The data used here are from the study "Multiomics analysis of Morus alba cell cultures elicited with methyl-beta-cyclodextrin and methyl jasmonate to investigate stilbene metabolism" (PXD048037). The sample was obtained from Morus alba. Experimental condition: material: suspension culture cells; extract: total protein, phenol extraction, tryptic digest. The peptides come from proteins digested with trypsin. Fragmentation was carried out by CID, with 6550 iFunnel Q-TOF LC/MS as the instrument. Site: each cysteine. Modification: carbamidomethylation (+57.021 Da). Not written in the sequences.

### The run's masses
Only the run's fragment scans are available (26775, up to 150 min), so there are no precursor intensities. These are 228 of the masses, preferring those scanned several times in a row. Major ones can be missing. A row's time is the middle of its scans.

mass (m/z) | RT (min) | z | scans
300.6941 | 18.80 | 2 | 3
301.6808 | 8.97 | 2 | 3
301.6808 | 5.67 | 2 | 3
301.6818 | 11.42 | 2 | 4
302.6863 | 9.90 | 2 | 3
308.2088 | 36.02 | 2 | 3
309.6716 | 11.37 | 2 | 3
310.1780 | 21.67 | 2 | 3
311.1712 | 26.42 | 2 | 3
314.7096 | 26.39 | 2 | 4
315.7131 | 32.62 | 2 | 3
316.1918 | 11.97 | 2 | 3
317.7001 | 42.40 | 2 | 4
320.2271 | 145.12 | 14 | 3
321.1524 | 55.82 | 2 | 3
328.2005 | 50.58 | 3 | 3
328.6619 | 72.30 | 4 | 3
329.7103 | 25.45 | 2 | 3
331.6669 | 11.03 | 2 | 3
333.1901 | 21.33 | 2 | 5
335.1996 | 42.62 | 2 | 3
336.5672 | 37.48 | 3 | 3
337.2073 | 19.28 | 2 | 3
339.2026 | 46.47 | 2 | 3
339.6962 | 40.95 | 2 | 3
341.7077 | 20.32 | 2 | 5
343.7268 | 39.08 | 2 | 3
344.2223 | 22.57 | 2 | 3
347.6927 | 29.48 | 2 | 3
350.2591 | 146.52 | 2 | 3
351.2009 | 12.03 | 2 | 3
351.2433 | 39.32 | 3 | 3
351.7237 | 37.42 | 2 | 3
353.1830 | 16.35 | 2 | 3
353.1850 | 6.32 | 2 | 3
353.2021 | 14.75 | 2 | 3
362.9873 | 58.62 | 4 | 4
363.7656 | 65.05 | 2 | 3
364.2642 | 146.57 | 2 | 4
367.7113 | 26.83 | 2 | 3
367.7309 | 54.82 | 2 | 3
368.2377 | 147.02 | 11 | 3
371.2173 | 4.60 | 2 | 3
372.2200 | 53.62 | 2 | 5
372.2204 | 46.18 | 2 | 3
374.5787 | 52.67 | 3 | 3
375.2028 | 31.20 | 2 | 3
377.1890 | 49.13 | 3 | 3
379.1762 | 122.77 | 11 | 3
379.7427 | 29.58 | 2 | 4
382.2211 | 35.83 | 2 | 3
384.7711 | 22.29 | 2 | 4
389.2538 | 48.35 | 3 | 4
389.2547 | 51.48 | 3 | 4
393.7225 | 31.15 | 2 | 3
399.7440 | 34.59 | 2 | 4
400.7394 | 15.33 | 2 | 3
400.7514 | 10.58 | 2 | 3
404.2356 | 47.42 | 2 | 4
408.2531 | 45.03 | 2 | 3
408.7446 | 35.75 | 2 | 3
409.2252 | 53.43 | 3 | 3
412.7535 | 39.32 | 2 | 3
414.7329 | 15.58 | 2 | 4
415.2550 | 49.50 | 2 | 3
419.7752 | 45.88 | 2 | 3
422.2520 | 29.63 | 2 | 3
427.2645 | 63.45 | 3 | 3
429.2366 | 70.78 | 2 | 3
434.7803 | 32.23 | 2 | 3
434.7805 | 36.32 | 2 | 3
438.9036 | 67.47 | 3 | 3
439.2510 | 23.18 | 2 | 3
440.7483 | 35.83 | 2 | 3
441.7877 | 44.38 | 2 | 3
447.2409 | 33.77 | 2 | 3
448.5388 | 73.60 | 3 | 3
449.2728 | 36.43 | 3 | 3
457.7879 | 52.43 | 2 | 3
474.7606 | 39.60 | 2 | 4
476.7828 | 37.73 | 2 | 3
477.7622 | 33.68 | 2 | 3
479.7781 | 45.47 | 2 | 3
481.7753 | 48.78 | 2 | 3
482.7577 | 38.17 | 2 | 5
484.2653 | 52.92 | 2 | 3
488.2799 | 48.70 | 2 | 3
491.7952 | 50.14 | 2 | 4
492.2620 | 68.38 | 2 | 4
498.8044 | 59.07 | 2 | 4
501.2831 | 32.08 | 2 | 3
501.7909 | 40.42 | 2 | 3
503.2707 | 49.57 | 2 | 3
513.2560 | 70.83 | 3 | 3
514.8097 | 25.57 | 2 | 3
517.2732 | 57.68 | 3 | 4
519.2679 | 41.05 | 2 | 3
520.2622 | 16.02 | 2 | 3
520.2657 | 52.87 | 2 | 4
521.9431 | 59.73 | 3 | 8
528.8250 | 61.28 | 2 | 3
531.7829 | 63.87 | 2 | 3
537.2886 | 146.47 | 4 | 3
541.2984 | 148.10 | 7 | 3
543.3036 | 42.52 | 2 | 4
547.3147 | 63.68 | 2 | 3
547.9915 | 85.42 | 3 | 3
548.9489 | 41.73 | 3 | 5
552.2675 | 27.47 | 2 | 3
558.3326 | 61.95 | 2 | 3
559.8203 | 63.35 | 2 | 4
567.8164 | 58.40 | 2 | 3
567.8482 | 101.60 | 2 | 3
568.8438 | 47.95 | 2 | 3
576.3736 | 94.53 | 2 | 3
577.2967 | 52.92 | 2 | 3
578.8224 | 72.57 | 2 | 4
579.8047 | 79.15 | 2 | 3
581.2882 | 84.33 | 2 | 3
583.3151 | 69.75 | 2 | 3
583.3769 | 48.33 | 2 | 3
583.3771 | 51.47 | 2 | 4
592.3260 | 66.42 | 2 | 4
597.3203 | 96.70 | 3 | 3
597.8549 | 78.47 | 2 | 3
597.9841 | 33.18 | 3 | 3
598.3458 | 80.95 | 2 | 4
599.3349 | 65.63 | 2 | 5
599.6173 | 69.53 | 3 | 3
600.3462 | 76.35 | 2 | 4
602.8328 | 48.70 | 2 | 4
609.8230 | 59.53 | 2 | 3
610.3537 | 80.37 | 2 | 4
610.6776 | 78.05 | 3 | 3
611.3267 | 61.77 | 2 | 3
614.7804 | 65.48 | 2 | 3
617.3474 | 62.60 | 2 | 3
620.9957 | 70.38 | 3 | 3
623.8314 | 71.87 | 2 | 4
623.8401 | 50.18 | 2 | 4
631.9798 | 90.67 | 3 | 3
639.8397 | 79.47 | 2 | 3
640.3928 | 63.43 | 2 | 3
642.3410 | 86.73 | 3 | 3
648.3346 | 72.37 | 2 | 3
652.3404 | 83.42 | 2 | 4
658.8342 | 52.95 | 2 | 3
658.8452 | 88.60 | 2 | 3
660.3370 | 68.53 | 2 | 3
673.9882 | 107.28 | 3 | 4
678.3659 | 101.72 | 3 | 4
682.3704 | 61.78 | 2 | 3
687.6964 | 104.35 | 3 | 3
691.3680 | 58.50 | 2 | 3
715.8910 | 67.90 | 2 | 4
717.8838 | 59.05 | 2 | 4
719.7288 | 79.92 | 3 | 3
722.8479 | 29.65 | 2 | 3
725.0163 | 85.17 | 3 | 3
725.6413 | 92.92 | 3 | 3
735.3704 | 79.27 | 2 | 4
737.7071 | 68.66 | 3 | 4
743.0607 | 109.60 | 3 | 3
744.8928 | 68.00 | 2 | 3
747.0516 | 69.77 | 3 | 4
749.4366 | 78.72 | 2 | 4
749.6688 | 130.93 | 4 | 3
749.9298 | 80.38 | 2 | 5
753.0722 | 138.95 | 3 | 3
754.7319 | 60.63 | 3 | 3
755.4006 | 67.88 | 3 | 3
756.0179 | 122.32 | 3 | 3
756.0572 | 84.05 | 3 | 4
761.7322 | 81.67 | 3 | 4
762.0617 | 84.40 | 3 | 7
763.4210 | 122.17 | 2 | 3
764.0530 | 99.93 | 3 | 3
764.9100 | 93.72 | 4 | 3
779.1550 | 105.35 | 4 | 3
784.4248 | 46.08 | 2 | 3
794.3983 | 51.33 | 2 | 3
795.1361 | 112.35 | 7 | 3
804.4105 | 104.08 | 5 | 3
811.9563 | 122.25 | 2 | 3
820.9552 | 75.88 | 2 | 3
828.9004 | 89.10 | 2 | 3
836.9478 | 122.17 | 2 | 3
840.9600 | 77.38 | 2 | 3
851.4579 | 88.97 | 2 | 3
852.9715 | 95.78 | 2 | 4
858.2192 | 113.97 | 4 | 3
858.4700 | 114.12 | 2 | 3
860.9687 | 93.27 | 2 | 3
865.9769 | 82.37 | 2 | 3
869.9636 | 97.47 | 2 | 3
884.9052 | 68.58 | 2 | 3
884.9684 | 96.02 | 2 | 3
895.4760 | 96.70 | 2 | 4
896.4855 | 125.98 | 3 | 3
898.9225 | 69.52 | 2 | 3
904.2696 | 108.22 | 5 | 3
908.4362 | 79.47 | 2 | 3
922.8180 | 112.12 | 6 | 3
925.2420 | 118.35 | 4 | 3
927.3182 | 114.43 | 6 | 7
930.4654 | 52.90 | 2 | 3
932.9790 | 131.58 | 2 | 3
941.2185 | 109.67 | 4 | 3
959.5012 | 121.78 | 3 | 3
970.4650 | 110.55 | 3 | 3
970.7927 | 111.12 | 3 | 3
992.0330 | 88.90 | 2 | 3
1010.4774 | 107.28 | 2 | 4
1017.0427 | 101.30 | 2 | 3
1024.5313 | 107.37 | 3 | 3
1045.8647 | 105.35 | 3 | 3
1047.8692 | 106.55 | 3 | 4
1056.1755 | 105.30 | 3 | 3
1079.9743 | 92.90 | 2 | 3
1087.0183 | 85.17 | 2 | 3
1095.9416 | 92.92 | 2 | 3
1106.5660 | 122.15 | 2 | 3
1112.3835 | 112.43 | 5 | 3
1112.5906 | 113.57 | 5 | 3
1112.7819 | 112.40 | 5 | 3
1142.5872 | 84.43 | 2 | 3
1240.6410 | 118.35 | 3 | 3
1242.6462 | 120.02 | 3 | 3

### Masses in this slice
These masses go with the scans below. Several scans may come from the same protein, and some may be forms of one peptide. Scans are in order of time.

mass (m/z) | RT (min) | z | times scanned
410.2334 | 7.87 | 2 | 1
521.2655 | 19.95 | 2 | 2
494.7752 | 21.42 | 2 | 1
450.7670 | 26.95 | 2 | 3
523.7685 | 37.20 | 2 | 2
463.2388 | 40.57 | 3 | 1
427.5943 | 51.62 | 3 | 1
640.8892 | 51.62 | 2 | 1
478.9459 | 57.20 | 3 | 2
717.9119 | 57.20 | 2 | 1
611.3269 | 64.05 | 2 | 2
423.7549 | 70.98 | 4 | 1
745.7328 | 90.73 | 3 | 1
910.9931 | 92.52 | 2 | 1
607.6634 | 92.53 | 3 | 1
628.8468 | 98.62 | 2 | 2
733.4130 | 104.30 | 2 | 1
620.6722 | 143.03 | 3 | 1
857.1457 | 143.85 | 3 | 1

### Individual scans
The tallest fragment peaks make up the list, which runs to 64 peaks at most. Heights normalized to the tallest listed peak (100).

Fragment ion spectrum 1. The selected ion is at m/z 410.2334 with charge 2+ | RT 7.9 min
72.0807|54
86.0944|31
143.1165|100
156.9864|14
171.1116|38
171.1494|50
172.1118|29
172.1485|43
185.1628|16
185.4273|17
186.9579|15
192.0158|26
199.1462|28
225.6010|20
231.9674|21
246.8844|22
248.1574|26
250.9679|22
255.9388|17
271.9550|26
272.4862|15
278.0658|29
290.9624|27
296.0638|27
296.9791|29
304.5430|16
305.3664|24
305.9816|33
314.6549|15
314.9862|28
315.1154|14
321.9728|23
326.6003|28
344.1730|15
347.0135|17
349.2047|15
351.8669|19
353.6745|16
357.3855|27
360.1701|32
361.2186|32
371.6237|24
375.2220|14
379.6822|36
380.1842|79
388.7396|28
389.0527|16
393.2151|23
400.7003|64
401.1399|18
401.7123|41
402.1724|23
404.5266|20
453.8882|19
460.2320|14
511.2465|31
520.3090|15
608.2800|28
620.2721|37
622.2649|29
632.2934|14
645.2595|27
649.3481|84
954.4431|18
Match: GIEK(+43.01)TTK (50%)
From: RuBisCO large subunit-binding protein subunit beta (L484_002945, W9QWD3, Morus notabilis), if the peptide is right
Peaks accounted for: a2 = 143.1165 | y5 = 649.3481 | p-NH3^2 = 401.7123 | b2 = 171.1116 | immonium L/I = 86.0944 | y2 = 248.1574 | y3 = 349.2047 | y4 = 520.3090

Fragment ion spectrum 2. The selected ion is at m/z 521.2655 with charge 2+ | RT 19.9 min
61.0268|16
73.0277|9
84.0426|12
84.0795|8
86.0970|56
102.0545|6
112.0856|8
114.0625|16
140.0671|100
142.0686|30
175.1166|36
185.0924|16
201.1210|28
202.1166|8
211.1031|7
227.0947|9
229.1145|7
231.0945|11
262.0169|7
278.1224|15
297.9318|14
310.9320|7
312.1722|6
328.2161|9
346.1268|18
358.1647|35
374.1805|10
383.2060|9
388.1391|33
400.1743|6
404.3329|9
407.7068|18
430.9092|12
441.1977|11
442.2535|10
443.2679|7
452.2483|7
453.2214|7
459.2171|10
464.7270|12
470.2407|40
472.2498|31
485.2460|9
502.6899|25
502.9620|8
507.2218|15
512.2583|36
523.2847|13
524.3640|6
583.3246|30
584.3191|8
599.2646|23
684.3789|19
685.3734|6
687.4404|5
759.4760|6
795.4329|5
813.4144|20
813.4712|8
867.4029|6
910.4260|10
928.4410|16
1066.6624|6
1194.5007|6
Match: LDETLSAHR (90%)
From: Sucrose synthase (L484_019552, W9S3U8, Morus notabilis)
Peaks accounted for: immonium L/I = 86.0970 | y4 = 470.2407 | p-H2O^2 = 512.2583 | y1 = 175.1166 | b3 = 358.1647 | y5 = 583.3246 | a2 = 201.1210 | y7 = 813.4144 | y6 = 684.3789 | y8 = 928.4410 | y8^2 = 464.7270 | immonium E-H2O = 84.0426 | b4-H2O = 441.1977 | y8-H2O = 910.4260 | b4 = 459.2171 | y3 = 383.2060 | immonium R-NH3 = 112.0856 | b2 = 229.1145 | y4-NH3 = 453.2214 | b2-H2O = 211.1031 | b8 = 867.4029 | y2 = 312.1722 | immonium E = 102.0545

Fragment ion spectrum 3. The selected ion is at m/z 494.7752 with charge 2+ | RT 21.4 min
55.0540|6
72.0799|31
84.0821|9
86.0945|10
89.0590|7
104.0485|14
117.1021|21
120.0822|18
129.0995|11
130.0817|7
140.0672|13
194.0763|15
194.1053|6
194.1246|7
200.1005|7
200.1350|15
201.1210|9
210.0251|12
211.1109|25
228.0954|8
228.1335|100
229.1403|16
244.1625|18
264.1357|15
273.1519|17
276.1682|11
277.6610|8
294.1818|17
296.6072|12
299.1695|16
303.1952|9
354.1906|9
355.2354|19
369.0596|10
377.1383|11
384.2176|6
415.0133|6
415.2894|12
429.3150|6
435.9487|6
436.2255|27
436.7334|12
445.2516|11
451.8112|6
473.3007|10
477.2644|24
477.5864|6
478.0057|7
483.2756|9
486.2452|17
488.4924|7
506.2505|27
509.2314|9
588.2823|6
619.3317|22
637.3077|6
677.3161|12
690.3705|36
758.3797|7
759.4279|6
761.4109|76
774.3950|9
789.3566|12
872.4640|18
Match: VQAALTETR (99%)
From: ER membrane protein complex subunit 7 beta-sandwich domain-containing protein (L484_008511, W9RLJ8, Morus notabilis)
Peaks accounted for: b2 = 228.1335 | y7 = 761.4109 | y6 = 690.3705 | immonium V = 72.0799 | y4 = 506.2505 | y8-H2O^2 = 436.2255 | b2-NH3 = 211.1109 | y5 = 619.3317 | y8-NH3 = 872.4640 | b3 = 299.1695 | a2 = 200.1350 | y8-NH3^2 = 436.7334 | y2 = 276.1682 | immonium L/I = 86.0945 | int. QA = 200.1005

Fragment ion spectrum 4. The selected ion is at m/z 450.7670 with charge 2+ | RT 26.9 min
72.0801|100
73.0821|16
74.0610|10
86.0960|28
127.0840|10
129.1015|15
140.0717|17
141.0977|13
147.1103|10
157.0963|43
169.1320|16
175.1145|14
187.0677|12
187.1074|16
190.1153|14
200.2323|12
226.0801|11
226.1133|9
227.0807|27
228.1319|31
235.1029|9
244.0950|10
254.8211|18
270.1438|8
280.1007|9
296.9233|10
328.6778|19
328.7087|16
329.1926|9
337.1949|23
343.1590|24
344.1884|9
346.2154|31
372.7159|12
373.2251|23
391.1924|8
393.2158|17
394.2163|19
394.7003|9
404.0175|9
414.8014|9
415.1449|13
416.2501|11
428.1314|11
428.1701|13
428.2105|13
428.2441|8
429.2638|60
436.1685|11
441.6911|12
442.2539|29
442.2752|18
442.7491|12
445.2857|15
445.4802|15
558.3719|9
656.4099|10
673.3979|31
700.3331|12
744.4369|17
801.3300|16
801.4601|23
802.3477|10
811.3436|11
Match: VGADIVK(+43.01)R (90%)
From: RuBisCO large subunit-binding protein subunit beta (L484_002945, W9QWD3, Morus notabilis)
Peaks accounted for: immonium V = 72.0801 | b2 = 157.0963 | y2 = 346.2154 | y5 = 673.3979 | b3 = 228.1319 | p-NH3^2 = 442.2539 | immonium L/I = 86.0960 | b4 = 343.1590 | y5^2 = 337.1949 | y7 = 801.4601 | y6 = 744.4369 | immonium V iso1 = 73.0821 | y3 = 445.2857 | a2 = 129.1015 | y6^2 = 372.7159 | y2-NH3 = 329.1926 | y4 = 558.3719

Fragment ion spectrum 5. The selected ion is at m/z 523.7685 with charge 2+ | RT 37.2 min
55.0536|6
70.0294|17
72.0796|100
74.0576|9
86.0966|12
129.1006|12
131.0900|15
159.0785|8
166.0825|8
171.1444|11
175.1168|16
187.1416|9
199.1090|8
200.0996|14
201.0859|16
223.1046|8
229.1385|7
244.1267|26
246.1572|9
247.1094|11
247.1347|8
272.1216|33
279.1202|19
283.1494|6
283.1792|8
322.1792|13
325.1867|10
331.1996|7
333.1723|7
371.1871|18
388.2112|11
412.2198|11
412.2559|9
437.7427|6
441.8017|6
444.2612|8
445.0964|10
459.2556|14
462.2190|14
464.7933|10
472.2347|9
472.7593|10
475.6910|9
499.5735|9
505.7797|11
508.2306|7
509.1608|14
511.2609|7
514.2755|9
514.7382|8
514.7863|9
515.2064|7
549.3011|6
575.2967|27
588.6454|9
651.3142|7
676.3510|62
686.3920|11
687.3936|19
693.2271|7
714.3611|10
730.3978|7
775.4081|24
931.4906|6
Match: N(+0.98)GVVTLEEGK (90%)
From: a variant or close relative of RuBisCO large subunit-binding protein subunit beta (L484_002945, W9QWD3, Morus notabilis)
Peaks accounted for: immonium V = 72.0796 | y6 = 676.3510 | b3 = 272.1216 | y5 = 575.2967 | a3 = 244.1267 | y7 = 775.4081 | b4 = 371.1871 | y4 = 462.2190 | y1-H2O = 129.1006 | immonium L/I = 86.0966 | y7^2 = 388.2112 | b7 = 714.3611 | b5 = 472.2347 | y3 = 333.1723 | y8^2 = 437.7427 | y9 = 931.4906

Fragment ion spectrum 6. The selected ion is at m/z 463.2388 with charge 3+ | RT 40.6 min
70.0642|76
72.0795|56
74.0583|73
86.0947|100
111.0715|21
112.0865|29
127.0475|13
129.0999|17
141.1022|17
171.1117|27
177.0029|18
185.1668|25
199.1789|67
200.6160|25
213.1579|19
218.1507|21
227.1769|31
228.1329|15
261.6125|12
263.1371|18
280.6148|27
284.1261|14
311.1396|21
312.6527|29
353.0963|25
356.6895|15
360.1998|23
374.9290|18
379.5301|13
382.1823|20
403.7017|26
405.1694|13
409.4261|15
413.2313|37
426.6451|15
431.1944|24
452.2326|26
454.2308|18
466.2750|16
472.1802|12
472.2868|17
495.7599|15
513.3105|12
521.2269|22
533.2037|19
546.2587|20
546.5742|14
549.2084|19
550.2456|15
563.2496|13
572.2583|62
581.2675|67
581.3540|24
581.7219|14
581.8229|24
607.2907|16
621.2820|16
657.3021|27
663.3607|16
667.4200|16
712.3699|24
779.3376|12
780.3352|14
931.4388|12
Match: LLPDAVGTTCGQR (85%)
From: Sucrose synthase (L484_019552, W9S3U8, Morus notabilis)
Peaks accounted for: immonium L/I = 86.0947 | immonium P = 70.0642 | a2 = 199.1789 | y11^2 = 581.2675 | y11-H2O^2 = 572.2583 | immonium V = 72.0795 | b2 = 227.1769 | immonium R-NH3 = 112.0865 | y8-NH3^2 = 431.1944 | y3 = 360.1998 | y5^2 = 311.1396 | y5 = 621.2820 | int. AVG = 228.1329 | int. PDA = 284.1261 | y7 = 779.3376 | y9-H2O = 931.4388

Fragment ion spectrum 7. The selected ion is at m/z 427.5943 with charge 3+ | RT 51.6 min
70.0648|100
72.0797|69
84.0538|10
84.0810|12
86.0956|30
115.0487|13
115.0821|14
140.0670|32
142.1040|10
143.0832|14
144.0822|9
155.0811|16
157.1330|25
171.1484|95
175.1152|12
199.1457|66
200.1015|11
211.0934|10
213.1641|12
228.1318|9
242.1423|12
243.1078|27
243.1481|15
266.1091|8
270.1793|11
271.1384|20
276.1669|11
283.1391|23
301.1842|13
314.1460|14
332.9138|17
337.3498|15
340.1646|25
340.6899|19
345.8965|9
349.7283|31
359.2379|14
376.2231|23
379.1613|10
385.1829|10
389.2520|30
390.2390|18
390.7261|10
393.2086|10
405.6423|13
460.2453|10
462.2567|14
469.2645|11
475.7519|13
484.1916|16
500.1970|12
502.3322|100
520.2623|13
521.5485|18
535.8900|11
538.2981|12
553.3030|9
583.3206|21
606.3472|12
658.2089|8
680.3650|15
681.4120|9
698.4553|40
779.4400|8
Match: VVAAGANPVLITR (99%)
From: RuBisCO large subunit-binding protein subunit beta (L484_002945, W9QWD3, Morus notabilis)
Peaks accounted for: y4 = 502.3322 | immonium P = 70.0648 | a2 = 171.1484 | immonium V = 72.0797 | b2 = 199.1457 | y6 = 698.4553 | y6^2 = 349.7283 | y3 = 389.2520 | immonium L/I = 86.0956 | int. GAN = 243.1078 | int. ANP = 283.1391 | b7 = 583.3206 | int. AAGA = 271.1384 | b8 = 680.3650 | int. AA = 143.0832 | int. AGAN = 314.1460 | b3 = 270.1793 | int. AAG = 200.1015 | y2 = 276.1669 | b9 = 779.4400

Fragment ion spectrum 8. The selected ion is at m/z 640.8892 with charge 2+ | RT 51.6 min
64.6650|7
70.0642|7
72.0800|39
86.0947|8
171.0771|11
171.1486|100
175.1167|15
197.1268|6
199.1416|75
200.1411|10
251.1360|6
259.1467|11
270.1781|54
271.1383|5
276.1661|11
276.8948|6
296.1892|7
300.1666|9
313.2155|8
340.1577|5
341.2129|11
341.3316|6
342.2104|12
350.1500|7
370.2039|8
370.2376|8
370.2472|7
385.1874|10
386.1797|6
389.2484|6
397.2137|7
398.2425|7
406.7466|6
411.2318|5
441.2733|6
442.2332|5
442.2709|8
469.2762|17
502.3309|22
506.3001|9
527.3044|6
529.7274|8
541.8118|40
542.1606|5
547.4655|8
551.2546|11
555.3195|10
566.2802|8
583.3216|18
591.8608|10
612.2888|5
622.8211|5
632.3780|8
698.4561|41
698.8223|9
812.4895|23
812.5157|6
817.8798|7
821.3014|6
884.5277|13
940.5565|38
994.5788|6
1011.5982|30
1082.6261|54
Same neutral mass as scan 7, at another charge and at about the same time. Recurring here: that scan's b2, b3, b7, y2, y3, y4 and y6.
Match: VVAAGANPVLITR (99%)
From: RuBisCO large subunit-binding protein subunit beta (L484_002945, W9QWD3, Morus notabilis)
Peaks accounted for: a2 = 171.1486 | b2 = 199.1416 | y11 = 1082.6261 | b3 = 270.1781 | y6 = 698.4561 | y11^2 = 541.8118 | immonium V = 72.0800 | y9 = 940.5565 | y10 = 1011.5982 | y7 = 812.4895 | y4 = 502.3309 | b7 = 583.3216 | b6 = 469.2762 | y1 = 175.1167 | y2 = 276.1661 | b4 = 341.2129 | a7 = 555.3195 | y10^2 = 506.3001 | b7-NH3 = 566.2802 | p-NH3^2 = 632.3780 | immonium L/I = 86.0947 | y8^2 = 442.2709 | immonium P = 70.0642 | b5 = 398.2425 | y3 = 389.2484 | y7^2 = 406.7466 | y10-NH3 = 994.5788 | int. PV = 197.1268 | int. AAGA = 271.1383 | int. GANP = 340.1577

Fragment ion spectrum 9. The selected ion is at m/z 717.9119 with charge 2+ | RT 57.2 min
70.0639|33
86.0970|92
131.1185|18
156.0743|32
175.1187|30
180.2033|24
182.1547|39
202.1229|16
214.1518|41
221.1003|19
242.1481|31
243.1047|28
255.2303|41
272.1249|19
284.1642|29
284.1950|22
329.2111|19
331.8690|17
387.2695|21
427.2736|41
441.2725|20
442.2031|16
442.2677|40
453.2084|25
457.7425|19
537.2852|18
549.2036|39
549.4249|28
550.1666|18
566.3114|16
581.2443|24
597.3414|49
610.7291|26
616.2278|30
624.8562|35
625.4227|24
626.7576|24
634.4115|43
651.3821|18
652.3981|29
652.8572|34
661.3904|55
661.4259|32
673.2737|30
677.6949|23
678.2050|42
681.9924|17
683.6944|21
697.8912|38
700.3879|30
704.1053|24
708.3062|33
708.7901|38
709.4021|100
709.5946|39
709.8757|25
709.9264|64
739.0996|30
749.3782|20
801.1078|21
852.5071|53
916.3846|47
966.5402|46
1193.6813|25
Match: IQNLNSLQHVLR (99%)
From: Sucrose synthase (L484_019552, W9S3U8, Morus notabilis)
Peaks accounted for: p-NH3^2 = 709.4021 | immonium L/I = 86.0970 | y7 = 852.5071 | y10^2 = 597.3414 | y8 = 966.5402 | a2 = 214.1518 | y11-NH3^2 = 652.8572 | b2 = 242.1481 | y1 = 175.1187 | y5 = 652.3981 | y10 = 1193.6813 | y3 = 387.2695

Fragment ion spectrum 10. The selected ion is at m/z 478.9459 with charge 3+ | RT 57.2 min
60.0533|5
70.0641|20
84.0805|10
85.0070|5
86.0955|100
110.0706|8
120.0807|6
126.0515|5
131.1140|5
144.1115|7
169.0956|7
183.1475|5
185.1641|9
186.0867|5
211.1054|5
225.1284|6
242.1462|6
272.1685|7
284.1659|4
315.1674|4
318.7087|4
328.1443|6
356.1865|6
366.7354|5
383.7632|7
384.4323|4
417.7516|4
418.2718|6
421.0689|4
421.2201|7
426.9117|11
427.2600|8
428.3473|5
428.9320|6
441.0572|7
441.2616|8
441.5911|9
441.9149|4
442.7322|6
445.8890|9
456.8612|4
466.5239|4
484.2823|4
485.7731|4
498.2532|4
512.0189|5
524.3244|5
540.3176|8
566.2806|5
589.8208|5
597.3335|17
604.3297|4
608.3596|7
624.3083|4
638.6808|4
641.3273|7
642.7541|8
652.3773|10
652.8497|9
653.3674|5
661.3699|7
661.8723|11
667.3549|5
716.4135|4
Match: IQNLNSLQHVLR (90%)
From: Sucrose synthase (L484_019552, W9S3U8, Morus notabilis)
Peaks accounted for: immonium L/I = 86.0955 | y10^2 = 597.3335 | y5 = 652.3773 | y11-NH3^2 = 652.8497 | immonium H = 110.0706 | y9^2 = 540.3176 | y11^2 = 661.3699 | b2 = 242.1462 | b3 = 356.1865 | y4 = 524.3244 | b5-NH3 = 566.2806 | y7-H2O^2 = 417.7516

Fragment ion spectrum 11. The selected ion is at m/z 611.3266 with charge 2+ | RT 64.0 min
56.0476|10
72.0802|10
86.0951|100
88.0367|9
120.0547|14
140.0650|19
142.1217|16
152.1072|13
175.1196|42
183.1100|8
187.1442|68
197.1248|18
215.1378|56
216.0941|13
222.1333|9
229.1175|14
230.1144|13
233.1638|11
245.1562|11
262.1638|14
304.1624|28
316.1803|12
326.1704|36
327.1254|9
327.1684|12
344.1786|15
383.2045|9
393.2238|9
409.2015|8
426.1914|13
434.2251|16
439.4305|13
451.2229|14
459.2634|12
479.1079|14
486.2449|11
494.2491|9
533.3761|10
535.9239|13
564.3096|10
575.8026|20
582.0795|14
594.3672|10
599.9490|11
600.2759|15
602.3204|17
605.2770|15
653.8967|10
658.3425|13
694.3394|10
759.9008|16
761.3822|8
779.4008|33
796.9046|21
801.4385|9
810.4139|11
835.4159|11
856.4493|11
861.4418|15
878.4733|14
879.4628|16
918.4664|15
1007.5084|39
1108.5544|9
Match: LTEVSQLFER (99%)
From: 26S proteasome non-ATPase regulatory subunit RPN12A (L484_007834, W9RWK4, Morus notabilis)
Peaks accounted for: immonium L/I = 86.0951 | a2 = 187.1442 | b2 = 215.1378 | y1 = 175.1196 | y8 = 1007.5084 | b3-H2O = 326.1704 | y6 = 779.4008 | y2 = 304.1624 | b2-H2O = 197.1248 | p-H2O^2 = 602.3204 | y7-NH3 = 861.4418 | b3 = 344.1786 | y3 = 451.2229 | y7 = 878.4733 | int. EV = 229.1175 | b6 = 658.3425 | a3 = 316.1803 | immonium V = 72.0802 | y4 = 564.3096 | y9 = 1108.5544 | y6-H2O = 761.3822

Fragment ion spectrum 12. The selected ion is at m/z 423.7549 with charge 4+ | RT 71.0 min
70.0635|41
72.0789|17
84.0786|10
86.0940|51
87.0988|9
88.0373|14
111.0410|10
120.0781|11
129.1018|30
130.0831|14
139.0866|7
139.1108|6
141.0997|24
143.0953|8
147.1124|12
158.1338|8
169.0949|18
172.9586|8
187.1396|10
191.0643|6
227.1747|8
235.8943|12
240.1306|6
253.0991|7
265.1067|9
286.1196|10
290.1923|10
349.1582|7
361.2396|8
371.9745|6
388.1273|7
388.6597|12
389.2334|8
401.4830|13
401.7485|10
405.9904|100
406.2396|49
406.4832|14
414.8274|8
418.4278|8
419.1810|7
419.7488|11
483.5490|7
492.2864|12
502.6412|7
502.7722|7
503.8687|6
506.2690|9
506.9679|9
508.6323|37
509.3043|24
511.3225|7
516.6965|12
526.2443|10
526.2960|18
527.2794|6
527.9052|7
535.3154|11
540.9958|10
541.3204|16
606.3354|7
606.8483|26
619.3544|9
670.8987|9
Match: APALKPTLNLFHEIK (98%)
From: Acid phosphatase 1 (L484_015858, W9QWY6, Morus notabilis)
Peaks accounted for: y14^4 = 405.9904 | immonium L/I = 86.0940 | y14^4 iso1 = 406.2396 | immonium P = 70.0635 | y13^3 = 508.6323 | y1-H2O = 129.1018 | a2 = 141.0997 | y4 = 526.2960 | b2 = 169.0949 | y1-NH3 = 130.0831 | y1 = 147.1124 | immonium F = 120.0781 | immonium K-NH3 = 84.0786 | y14^3 = 540.9958 | immonium L/I iso1 = 87.0988 | y3 = 389.2334 | y10^2 = 606.3354 | b3 = 240.1306

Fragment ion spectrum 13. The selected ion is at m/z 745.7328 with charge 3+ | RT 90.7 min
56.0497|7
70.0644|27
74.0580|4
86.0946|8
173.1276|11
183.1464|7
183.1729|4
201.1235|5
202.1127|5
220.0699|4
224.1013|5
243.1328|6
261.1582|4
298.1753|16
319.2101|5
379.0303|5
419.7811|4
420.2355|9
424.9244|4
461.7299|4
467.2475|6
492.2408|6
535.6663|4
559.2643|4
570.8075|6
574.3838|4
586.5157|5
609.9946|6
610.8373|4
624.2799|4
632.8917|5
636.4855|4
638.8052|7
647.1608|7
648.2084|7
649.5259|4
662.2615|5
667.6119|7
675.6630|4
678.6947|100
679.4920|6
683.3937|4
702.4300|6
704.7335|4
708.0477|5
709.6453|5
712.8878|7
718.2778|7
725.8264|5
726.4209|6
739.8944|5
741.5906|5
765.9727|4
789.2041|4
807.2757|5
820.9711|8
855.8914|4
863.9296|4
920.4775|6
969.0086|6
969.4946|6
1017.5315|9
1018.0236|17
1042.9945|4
Match: SLPPLFEETPNAVHELTIAR picked at isotope +1 (75%)
From: 26S proteasome non-ATPase regulatory subunit RPN12A (L484_007834, W9RWK4, Morus notabilis), if the peptide is right
Peaks accounted for: y18^3 = 678.6947 | immonium P = 70.0644 | b3 = 298.1753 | a2 = 173.1276 | y18^2 = 1017.5315 | y7^2 = 420.2355 | immonium L/I = 86.0946 | y17^2 = 969.0086 | y16^2 = 920.4775 | b2 = 201.1235 | y11^2 = 610.8373 | y15^2 = 863.9296

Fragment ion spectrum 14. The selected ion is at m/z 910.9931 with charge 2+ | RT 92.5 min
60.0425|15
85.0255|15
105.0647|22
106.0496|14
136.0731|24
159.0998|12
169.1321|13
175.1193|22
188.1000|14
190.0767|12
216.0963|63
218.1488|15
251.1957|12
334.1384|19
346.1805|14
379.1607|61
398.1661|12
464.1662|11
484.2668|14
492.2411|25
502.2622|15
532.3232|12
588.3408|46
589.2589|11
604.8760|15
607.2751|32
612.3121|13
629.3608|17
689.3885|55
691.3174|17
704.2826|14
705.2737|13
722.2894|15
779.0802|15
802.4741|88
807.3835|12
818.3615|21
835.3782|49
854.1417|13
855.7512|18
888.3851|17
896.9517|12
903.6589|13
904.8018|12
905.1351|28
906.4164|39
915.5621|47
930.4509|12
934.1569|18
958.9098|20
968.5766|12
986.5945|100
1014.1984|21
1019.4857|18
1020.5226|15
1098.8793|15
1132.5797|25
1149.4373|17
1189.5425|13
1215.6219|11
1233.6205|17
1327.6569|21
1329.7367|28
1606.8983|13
Match: SQYLDDIAILTGGTVVR (99%)
From: RuBisCO large subunit-binding protein subunit beta (L484_002945, W9QWD3, Morus notabilis)
Peaks accounted for: y10 = 986.5945 | y8 = 802.4741 | b2 = 216.0963 | b3 = 379.1607 | y7 = 689.3885 | b7 = 835.3782 | y9 = 915.5621 | y6 = 588.3408 | b8 = 906.4164 | b5 = 607.2751 | y13 = 1329.7367 | b4 = 492.2411 | b10 = 1132.5797 | immonium Y = 136.0731 | y1 = 175.1193 | b7-NH3 = 818.3615 | b9 = 1019.4857 | b11 = 1233.6205 | b6 = 722.2894 | b6-H2O = 704.2826 | a2 = 188.1000 | b6-NH3 = 705.2737 | y10-H2O = 968.5766 | a7 = 807.3835 | b11-H2O = 1215.6219 | b5-H2O = 589.2589

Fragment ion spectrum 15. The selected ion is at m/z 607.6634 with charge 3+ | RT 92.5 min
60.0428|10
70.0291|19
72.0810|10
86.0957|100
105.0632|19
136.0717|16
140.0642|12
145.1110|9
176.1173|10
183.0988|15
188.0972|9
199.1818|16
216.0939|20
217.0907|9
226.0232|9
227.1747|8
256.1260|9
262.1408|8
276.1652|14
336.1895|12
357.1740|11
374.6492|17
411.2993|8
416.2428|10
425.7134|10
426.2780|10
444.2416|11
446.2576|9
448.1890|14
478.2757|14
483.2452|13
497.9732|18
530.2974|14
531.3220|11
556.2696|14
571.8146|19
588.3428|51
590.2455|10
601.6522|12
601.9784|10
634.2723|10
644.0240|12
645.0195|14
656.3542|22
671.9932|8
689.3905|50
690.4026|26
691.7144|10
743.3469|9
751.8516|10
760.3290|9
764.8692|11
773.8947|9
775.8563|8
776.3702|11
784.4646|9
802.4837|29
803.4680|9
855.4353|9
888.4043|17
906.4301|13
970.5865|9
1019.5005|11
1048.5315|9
The same neutral mass as scan 14, in a different charge state and at about the same time. Recurring here: that scan's b2, b9, y6 and y7.
Match: SQYLDDIAILTGGTVVR (90%)
From: RuBisCO large subunit-binding protein subunit beta (L484_002945, W9QWD3, Morus notabilis)
Peaks accounted for: immonium L/I = 86.0957 | y6 = 588.3428 | y7 = 689.3905 | b2 = 216.0939 | b8-H2O = 888.4043 | y7-H2O^2 = 336.1895 | p-H2O^3 = 601.6522 | y5 = 531.3220 | b9 = 1019.5005 | b5-NH3 = 590.2455 | immonium V = 72.0810 | p-NH3^3 = 601.9784 | immonium S = 60.0428 | y8-H2O = 784.4646 | int. IL = 227.1747

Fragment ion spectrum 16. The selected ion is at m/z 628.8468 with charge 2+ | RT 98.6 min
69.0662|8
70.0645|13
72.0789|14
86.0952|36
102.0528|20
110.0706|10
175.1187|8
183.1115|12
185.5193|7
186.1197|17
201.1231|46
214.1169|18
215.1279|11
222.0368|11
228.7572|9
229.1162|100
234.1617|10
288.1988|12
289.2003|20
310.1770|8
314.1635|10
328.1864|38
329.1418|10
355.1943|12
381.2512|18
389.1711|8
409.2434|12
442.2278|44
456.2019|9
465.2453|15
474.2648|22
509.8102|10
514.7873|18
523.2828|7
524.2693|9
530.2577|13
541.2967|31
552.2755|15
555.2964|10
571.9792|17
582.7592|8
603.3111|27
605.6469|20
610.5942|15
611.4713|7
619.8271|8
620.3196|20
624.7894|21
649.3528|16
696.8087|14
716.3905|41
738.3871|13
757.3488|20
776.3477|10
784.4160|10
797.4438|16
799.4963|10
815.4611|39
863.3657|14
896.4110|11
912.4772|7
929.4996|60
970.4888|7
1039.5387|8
Match: DLVNVLEDAIR (99%)
From: a variant or close relative of RuBisCO large subunit-binding protein subunit beta (L484_002945, W9QWD3, Morus notabilis)
Peaks accounted for: b2 = 229.1162 | y8 = 929.4996 | a2 = 201.1231 | b4 = 442.2278 | y6 = 716.3905 | y7 = 815.4611 | b3 = 328.1864 | immonium L/I = 86.0952 | b5 = 541.2967 | y5 = 603.3111 | y4 = 474.2648 | y9^2 = 514.7873 | int. VN = 214.1169 | y7-H2O = 797.4438 | immonium V = 72.0789 | y2 = 288.1988 | b5-NH3 = 524.2693 | y1 = 175.1187 | b3-H2O = 310.1770 | y8-NH3 = 912.4772 | b5-H2O = 523.2828

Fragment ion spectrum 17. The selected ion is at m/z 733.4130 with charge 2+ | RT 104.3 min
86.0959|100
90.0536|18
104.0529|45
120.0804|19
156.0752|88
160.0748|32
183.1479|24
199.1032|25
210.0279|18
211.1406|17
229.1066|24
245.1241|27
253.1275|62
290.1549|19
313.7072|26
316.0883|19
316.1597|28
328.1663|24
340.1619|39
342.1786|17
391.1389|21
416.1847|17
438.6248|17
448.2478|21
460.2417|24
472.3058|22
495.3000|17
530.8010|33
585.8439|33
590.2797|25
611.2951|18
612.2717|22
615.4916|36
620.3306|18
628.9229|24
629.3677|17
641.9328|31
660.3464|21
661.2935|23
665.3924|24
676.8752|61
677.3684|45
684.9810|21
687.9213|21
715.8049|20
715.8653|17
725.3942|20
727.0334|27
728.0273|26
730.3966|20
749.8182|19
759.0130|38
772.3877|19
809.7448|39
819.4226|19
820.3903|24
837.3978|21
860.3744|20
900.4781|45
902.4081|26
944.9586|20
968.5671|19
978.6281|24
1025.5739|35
Match: IPMVFNVVILSPH (99%)
From: Sucrose synthase (L484_019552, W9S3U8, Morus notabilis)
Peaks accounted for: immonium L/I = 86.0959 | y1 = 156.0752 | y2 = 253.1275 | y12^2 = 676.8752 | b8 = 900.4781 | immonium M = 104.0529 | y3 = 340.1619 | y9 = 1025.5739 | a2 = 183.1479 | y6 = 665.3924 | int. PMV = 328.1663 | immonium F = 120.0804 | b2 = 211.1406 | b3 = 342.1786

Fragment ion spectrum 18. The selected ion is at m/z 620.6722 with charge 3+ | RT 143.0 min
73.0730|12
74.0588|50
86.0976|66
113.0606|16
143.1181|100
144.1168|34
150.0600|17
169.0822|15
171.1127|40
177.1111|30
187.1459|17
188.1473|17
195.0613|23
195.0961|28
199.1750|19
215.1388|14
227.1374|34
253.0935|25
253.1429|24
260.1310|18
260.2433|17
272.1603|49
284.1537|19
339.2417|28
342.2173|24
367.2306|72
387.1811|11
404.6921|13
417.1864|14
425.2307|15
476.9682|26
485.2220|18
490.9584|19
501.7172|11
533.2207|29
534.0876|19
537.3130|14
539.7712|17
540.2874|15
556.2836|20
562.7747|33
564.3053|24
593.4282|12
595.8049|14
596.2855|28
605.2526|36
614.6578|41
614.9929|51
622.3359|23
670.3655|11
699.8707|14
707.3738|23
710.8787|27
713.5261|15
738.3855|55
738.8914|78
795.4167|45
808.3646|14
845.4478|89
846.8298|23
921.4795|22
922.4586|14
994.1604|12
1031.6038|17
Match: GLTLGDLIGVLHDFFSR (90%)
From: phenylalanine--tRNA ligase (L484_027440, W9RY38, Morus notabilis)
Peaks accounted for: a2 = 143.1181 | y15^2 = 845.4478 | y13^2 iso1 = 738.8914 | b4-H2O = 367.2306 | immonium L/I = 86.0976 | y13^2 = 738.3855 | p-NH3^3 = 614.9929 | immonium T = 74.0588 | b3 = 272.1603 | p-H2O^3 = 614.6578 | b2 = 171.1127 | y4 = 556.2836 | y6 = 808.3646 | y6^2 = 404.6921 | b7 = 670.3655

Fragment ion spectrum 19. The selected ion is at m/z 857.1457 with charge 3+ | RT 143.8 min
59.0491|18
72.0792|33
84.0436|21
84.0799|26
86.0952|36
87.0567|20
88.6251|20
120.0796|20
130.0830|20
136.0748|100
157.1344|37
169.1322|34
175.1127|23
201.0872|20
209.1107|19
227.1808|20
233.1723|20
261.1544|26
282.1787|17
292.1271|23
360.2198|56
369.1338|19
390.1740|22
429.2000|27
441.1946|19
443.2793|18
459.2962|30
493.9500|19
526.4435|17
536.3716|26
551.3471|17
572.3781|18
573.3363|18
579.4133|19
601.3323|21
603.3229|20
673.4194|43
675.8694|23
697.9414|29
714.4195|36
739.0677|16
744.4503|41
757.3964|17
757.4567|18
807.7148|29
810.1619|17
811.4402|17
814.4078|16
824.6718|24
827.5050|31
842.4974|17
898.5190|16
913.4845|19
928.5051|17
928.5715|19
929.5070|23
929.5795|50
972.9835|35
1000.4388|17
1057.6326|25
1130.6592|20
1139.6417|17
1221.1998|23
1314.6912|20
Match: GAYPVLIIAEDIEQEALATLVVNK (99%)
From: a variant or close relative of RuBisCO large subunit-binding protein subunit beta (L484_002945, W9QWD3, Morus notabilis)
Peaks accounted for: immonium Y = 136.0748 | y3 = 360.2198 | y6 = 673.4194 | y7 = 744.4503 | immonium L/I = 86.0952 | b7 = 714.4195 | immonium V = 72.0792 | b8 = 827.5050 | y4 = 459.2962 | immonium K-NH3 = 84.0799 | y2 = 261.1544 | y10 = 1057.6326 | y22^2 = 1221.1998 | b3 = 292.1271 | b6 = 601.3323 | immonium E-H2O = 84.0436 | y21-H2O^2 = 1130.6592 | y9 = 928.5715 | a6 = 573.3363 | y5 = 572.3781 | y17^2 = 928.5051 | y21^2 = 1139.6417

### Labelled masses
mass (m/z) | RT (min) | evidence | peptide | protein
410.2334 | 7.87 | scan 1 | GIEK(+43.01)TTK (uncertain) | RuBisCO large subunit-binding protein subunit beta (W9QWD3), if the peptide is right
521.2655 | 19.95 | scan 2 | LDETLSAHR | Sucrose synthase (W9S3U8)
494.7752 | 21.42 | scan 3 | VQAALTETR | ER membrane protein complex subunit 7 beta-sandwich domain-containing protein (W9RLJ8)
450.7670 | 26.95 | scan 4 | VGADIVK(+43.01)R | RuBisCO large subunit-binding protein subunit beta (W9QWD3)
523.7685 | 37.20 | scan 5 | N(+0.98)GVVTLEEGK | a variant or close relative of RuBisCO large subunit-binding protein subunit beta (W9QWD3)
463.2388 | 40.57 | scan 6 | LLPDAVGTTCGQR | Sucrose synthase (W9S3U8)
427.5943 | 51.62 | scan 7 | VVAAGANPVLITR | RuBisCO large subunit-binding protein subunit beta (W9QWD3)
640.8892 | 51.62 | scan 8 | VVAAGANPVLITR | RuBisCO large subunit-binding protein subunit beta (W9QWD3)
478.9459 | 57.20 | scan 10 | IQNLNSLQHVLR | Sucrose synthase (W9S3U8)
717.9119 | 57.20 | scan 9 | IQNLNSLQHVLR | Sucrose synthase (W9S3U8)
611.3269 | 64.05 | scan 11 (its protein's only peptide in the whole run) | LTEVSQLFER | 26S proteasome non-ATPase regulatory subunit RPN12A (W9RWK4) (rests on one peptide)
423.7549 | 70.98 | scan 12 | APALKPTLNLFHEIK | Acid phosphatase 1 (W9QWY6)
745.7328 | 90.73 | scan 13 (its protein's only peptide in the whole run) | SLPPLFEETPNAVHELTIAR picked at isotope +1 (uncertain) | 26S proteasome non-ATPase regulatory subunit RPN12A (W9RWK4), if the peptide is right (rests on one peptide)
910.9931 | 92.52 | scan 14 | SQYLDDIAILTGGTVVR | RuBisCO large subunit-binding protein subunit beta (W9QWD3)
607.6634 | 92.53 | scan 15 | SQYLDDIAILTGGTVVR | RuBisCO large subunit-binding protein subunit beta (W9QWD3)
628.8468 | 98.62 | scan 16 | DLVNVLEDAIR | a variant or close relative of RuBisCO large subunit-binding protein subunit beta (W9QWD3)
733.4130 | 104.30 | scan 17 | IPMVFNVVILSPH | Sucrose synthase (W9S3U8)
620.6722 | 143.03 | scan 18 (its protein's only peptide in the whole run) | GLTLGDLIGVLHDFFSR | phenylalanine--tRNA ligase (W9RY38) (rests on one peptide)
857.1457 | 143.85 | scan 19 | GAYPVLIIAEDIEQEALATLVVNK | a variant or close relative of RuBisCO large subunit-binding protein subunit beta (W9QWD3)

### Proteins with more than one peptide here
- Scans 2, 6, 9, 10 and 17: 4 peptides of Sucrose synthase (L484_019552, W9S3U8, Morus notabilis). These scans cover residues 16-24, 198-209, 273-285 and 338-350 of its 806 residues.
- Scans 4, 5, 7, 8, 14, 15, 16 and 19: 6 peptides of RuBisCO large subunit-binding protein subunit beta (L484_002945, W9QWD3, Morus notabilis) or of its close relatives. Scan 1 may belong here too.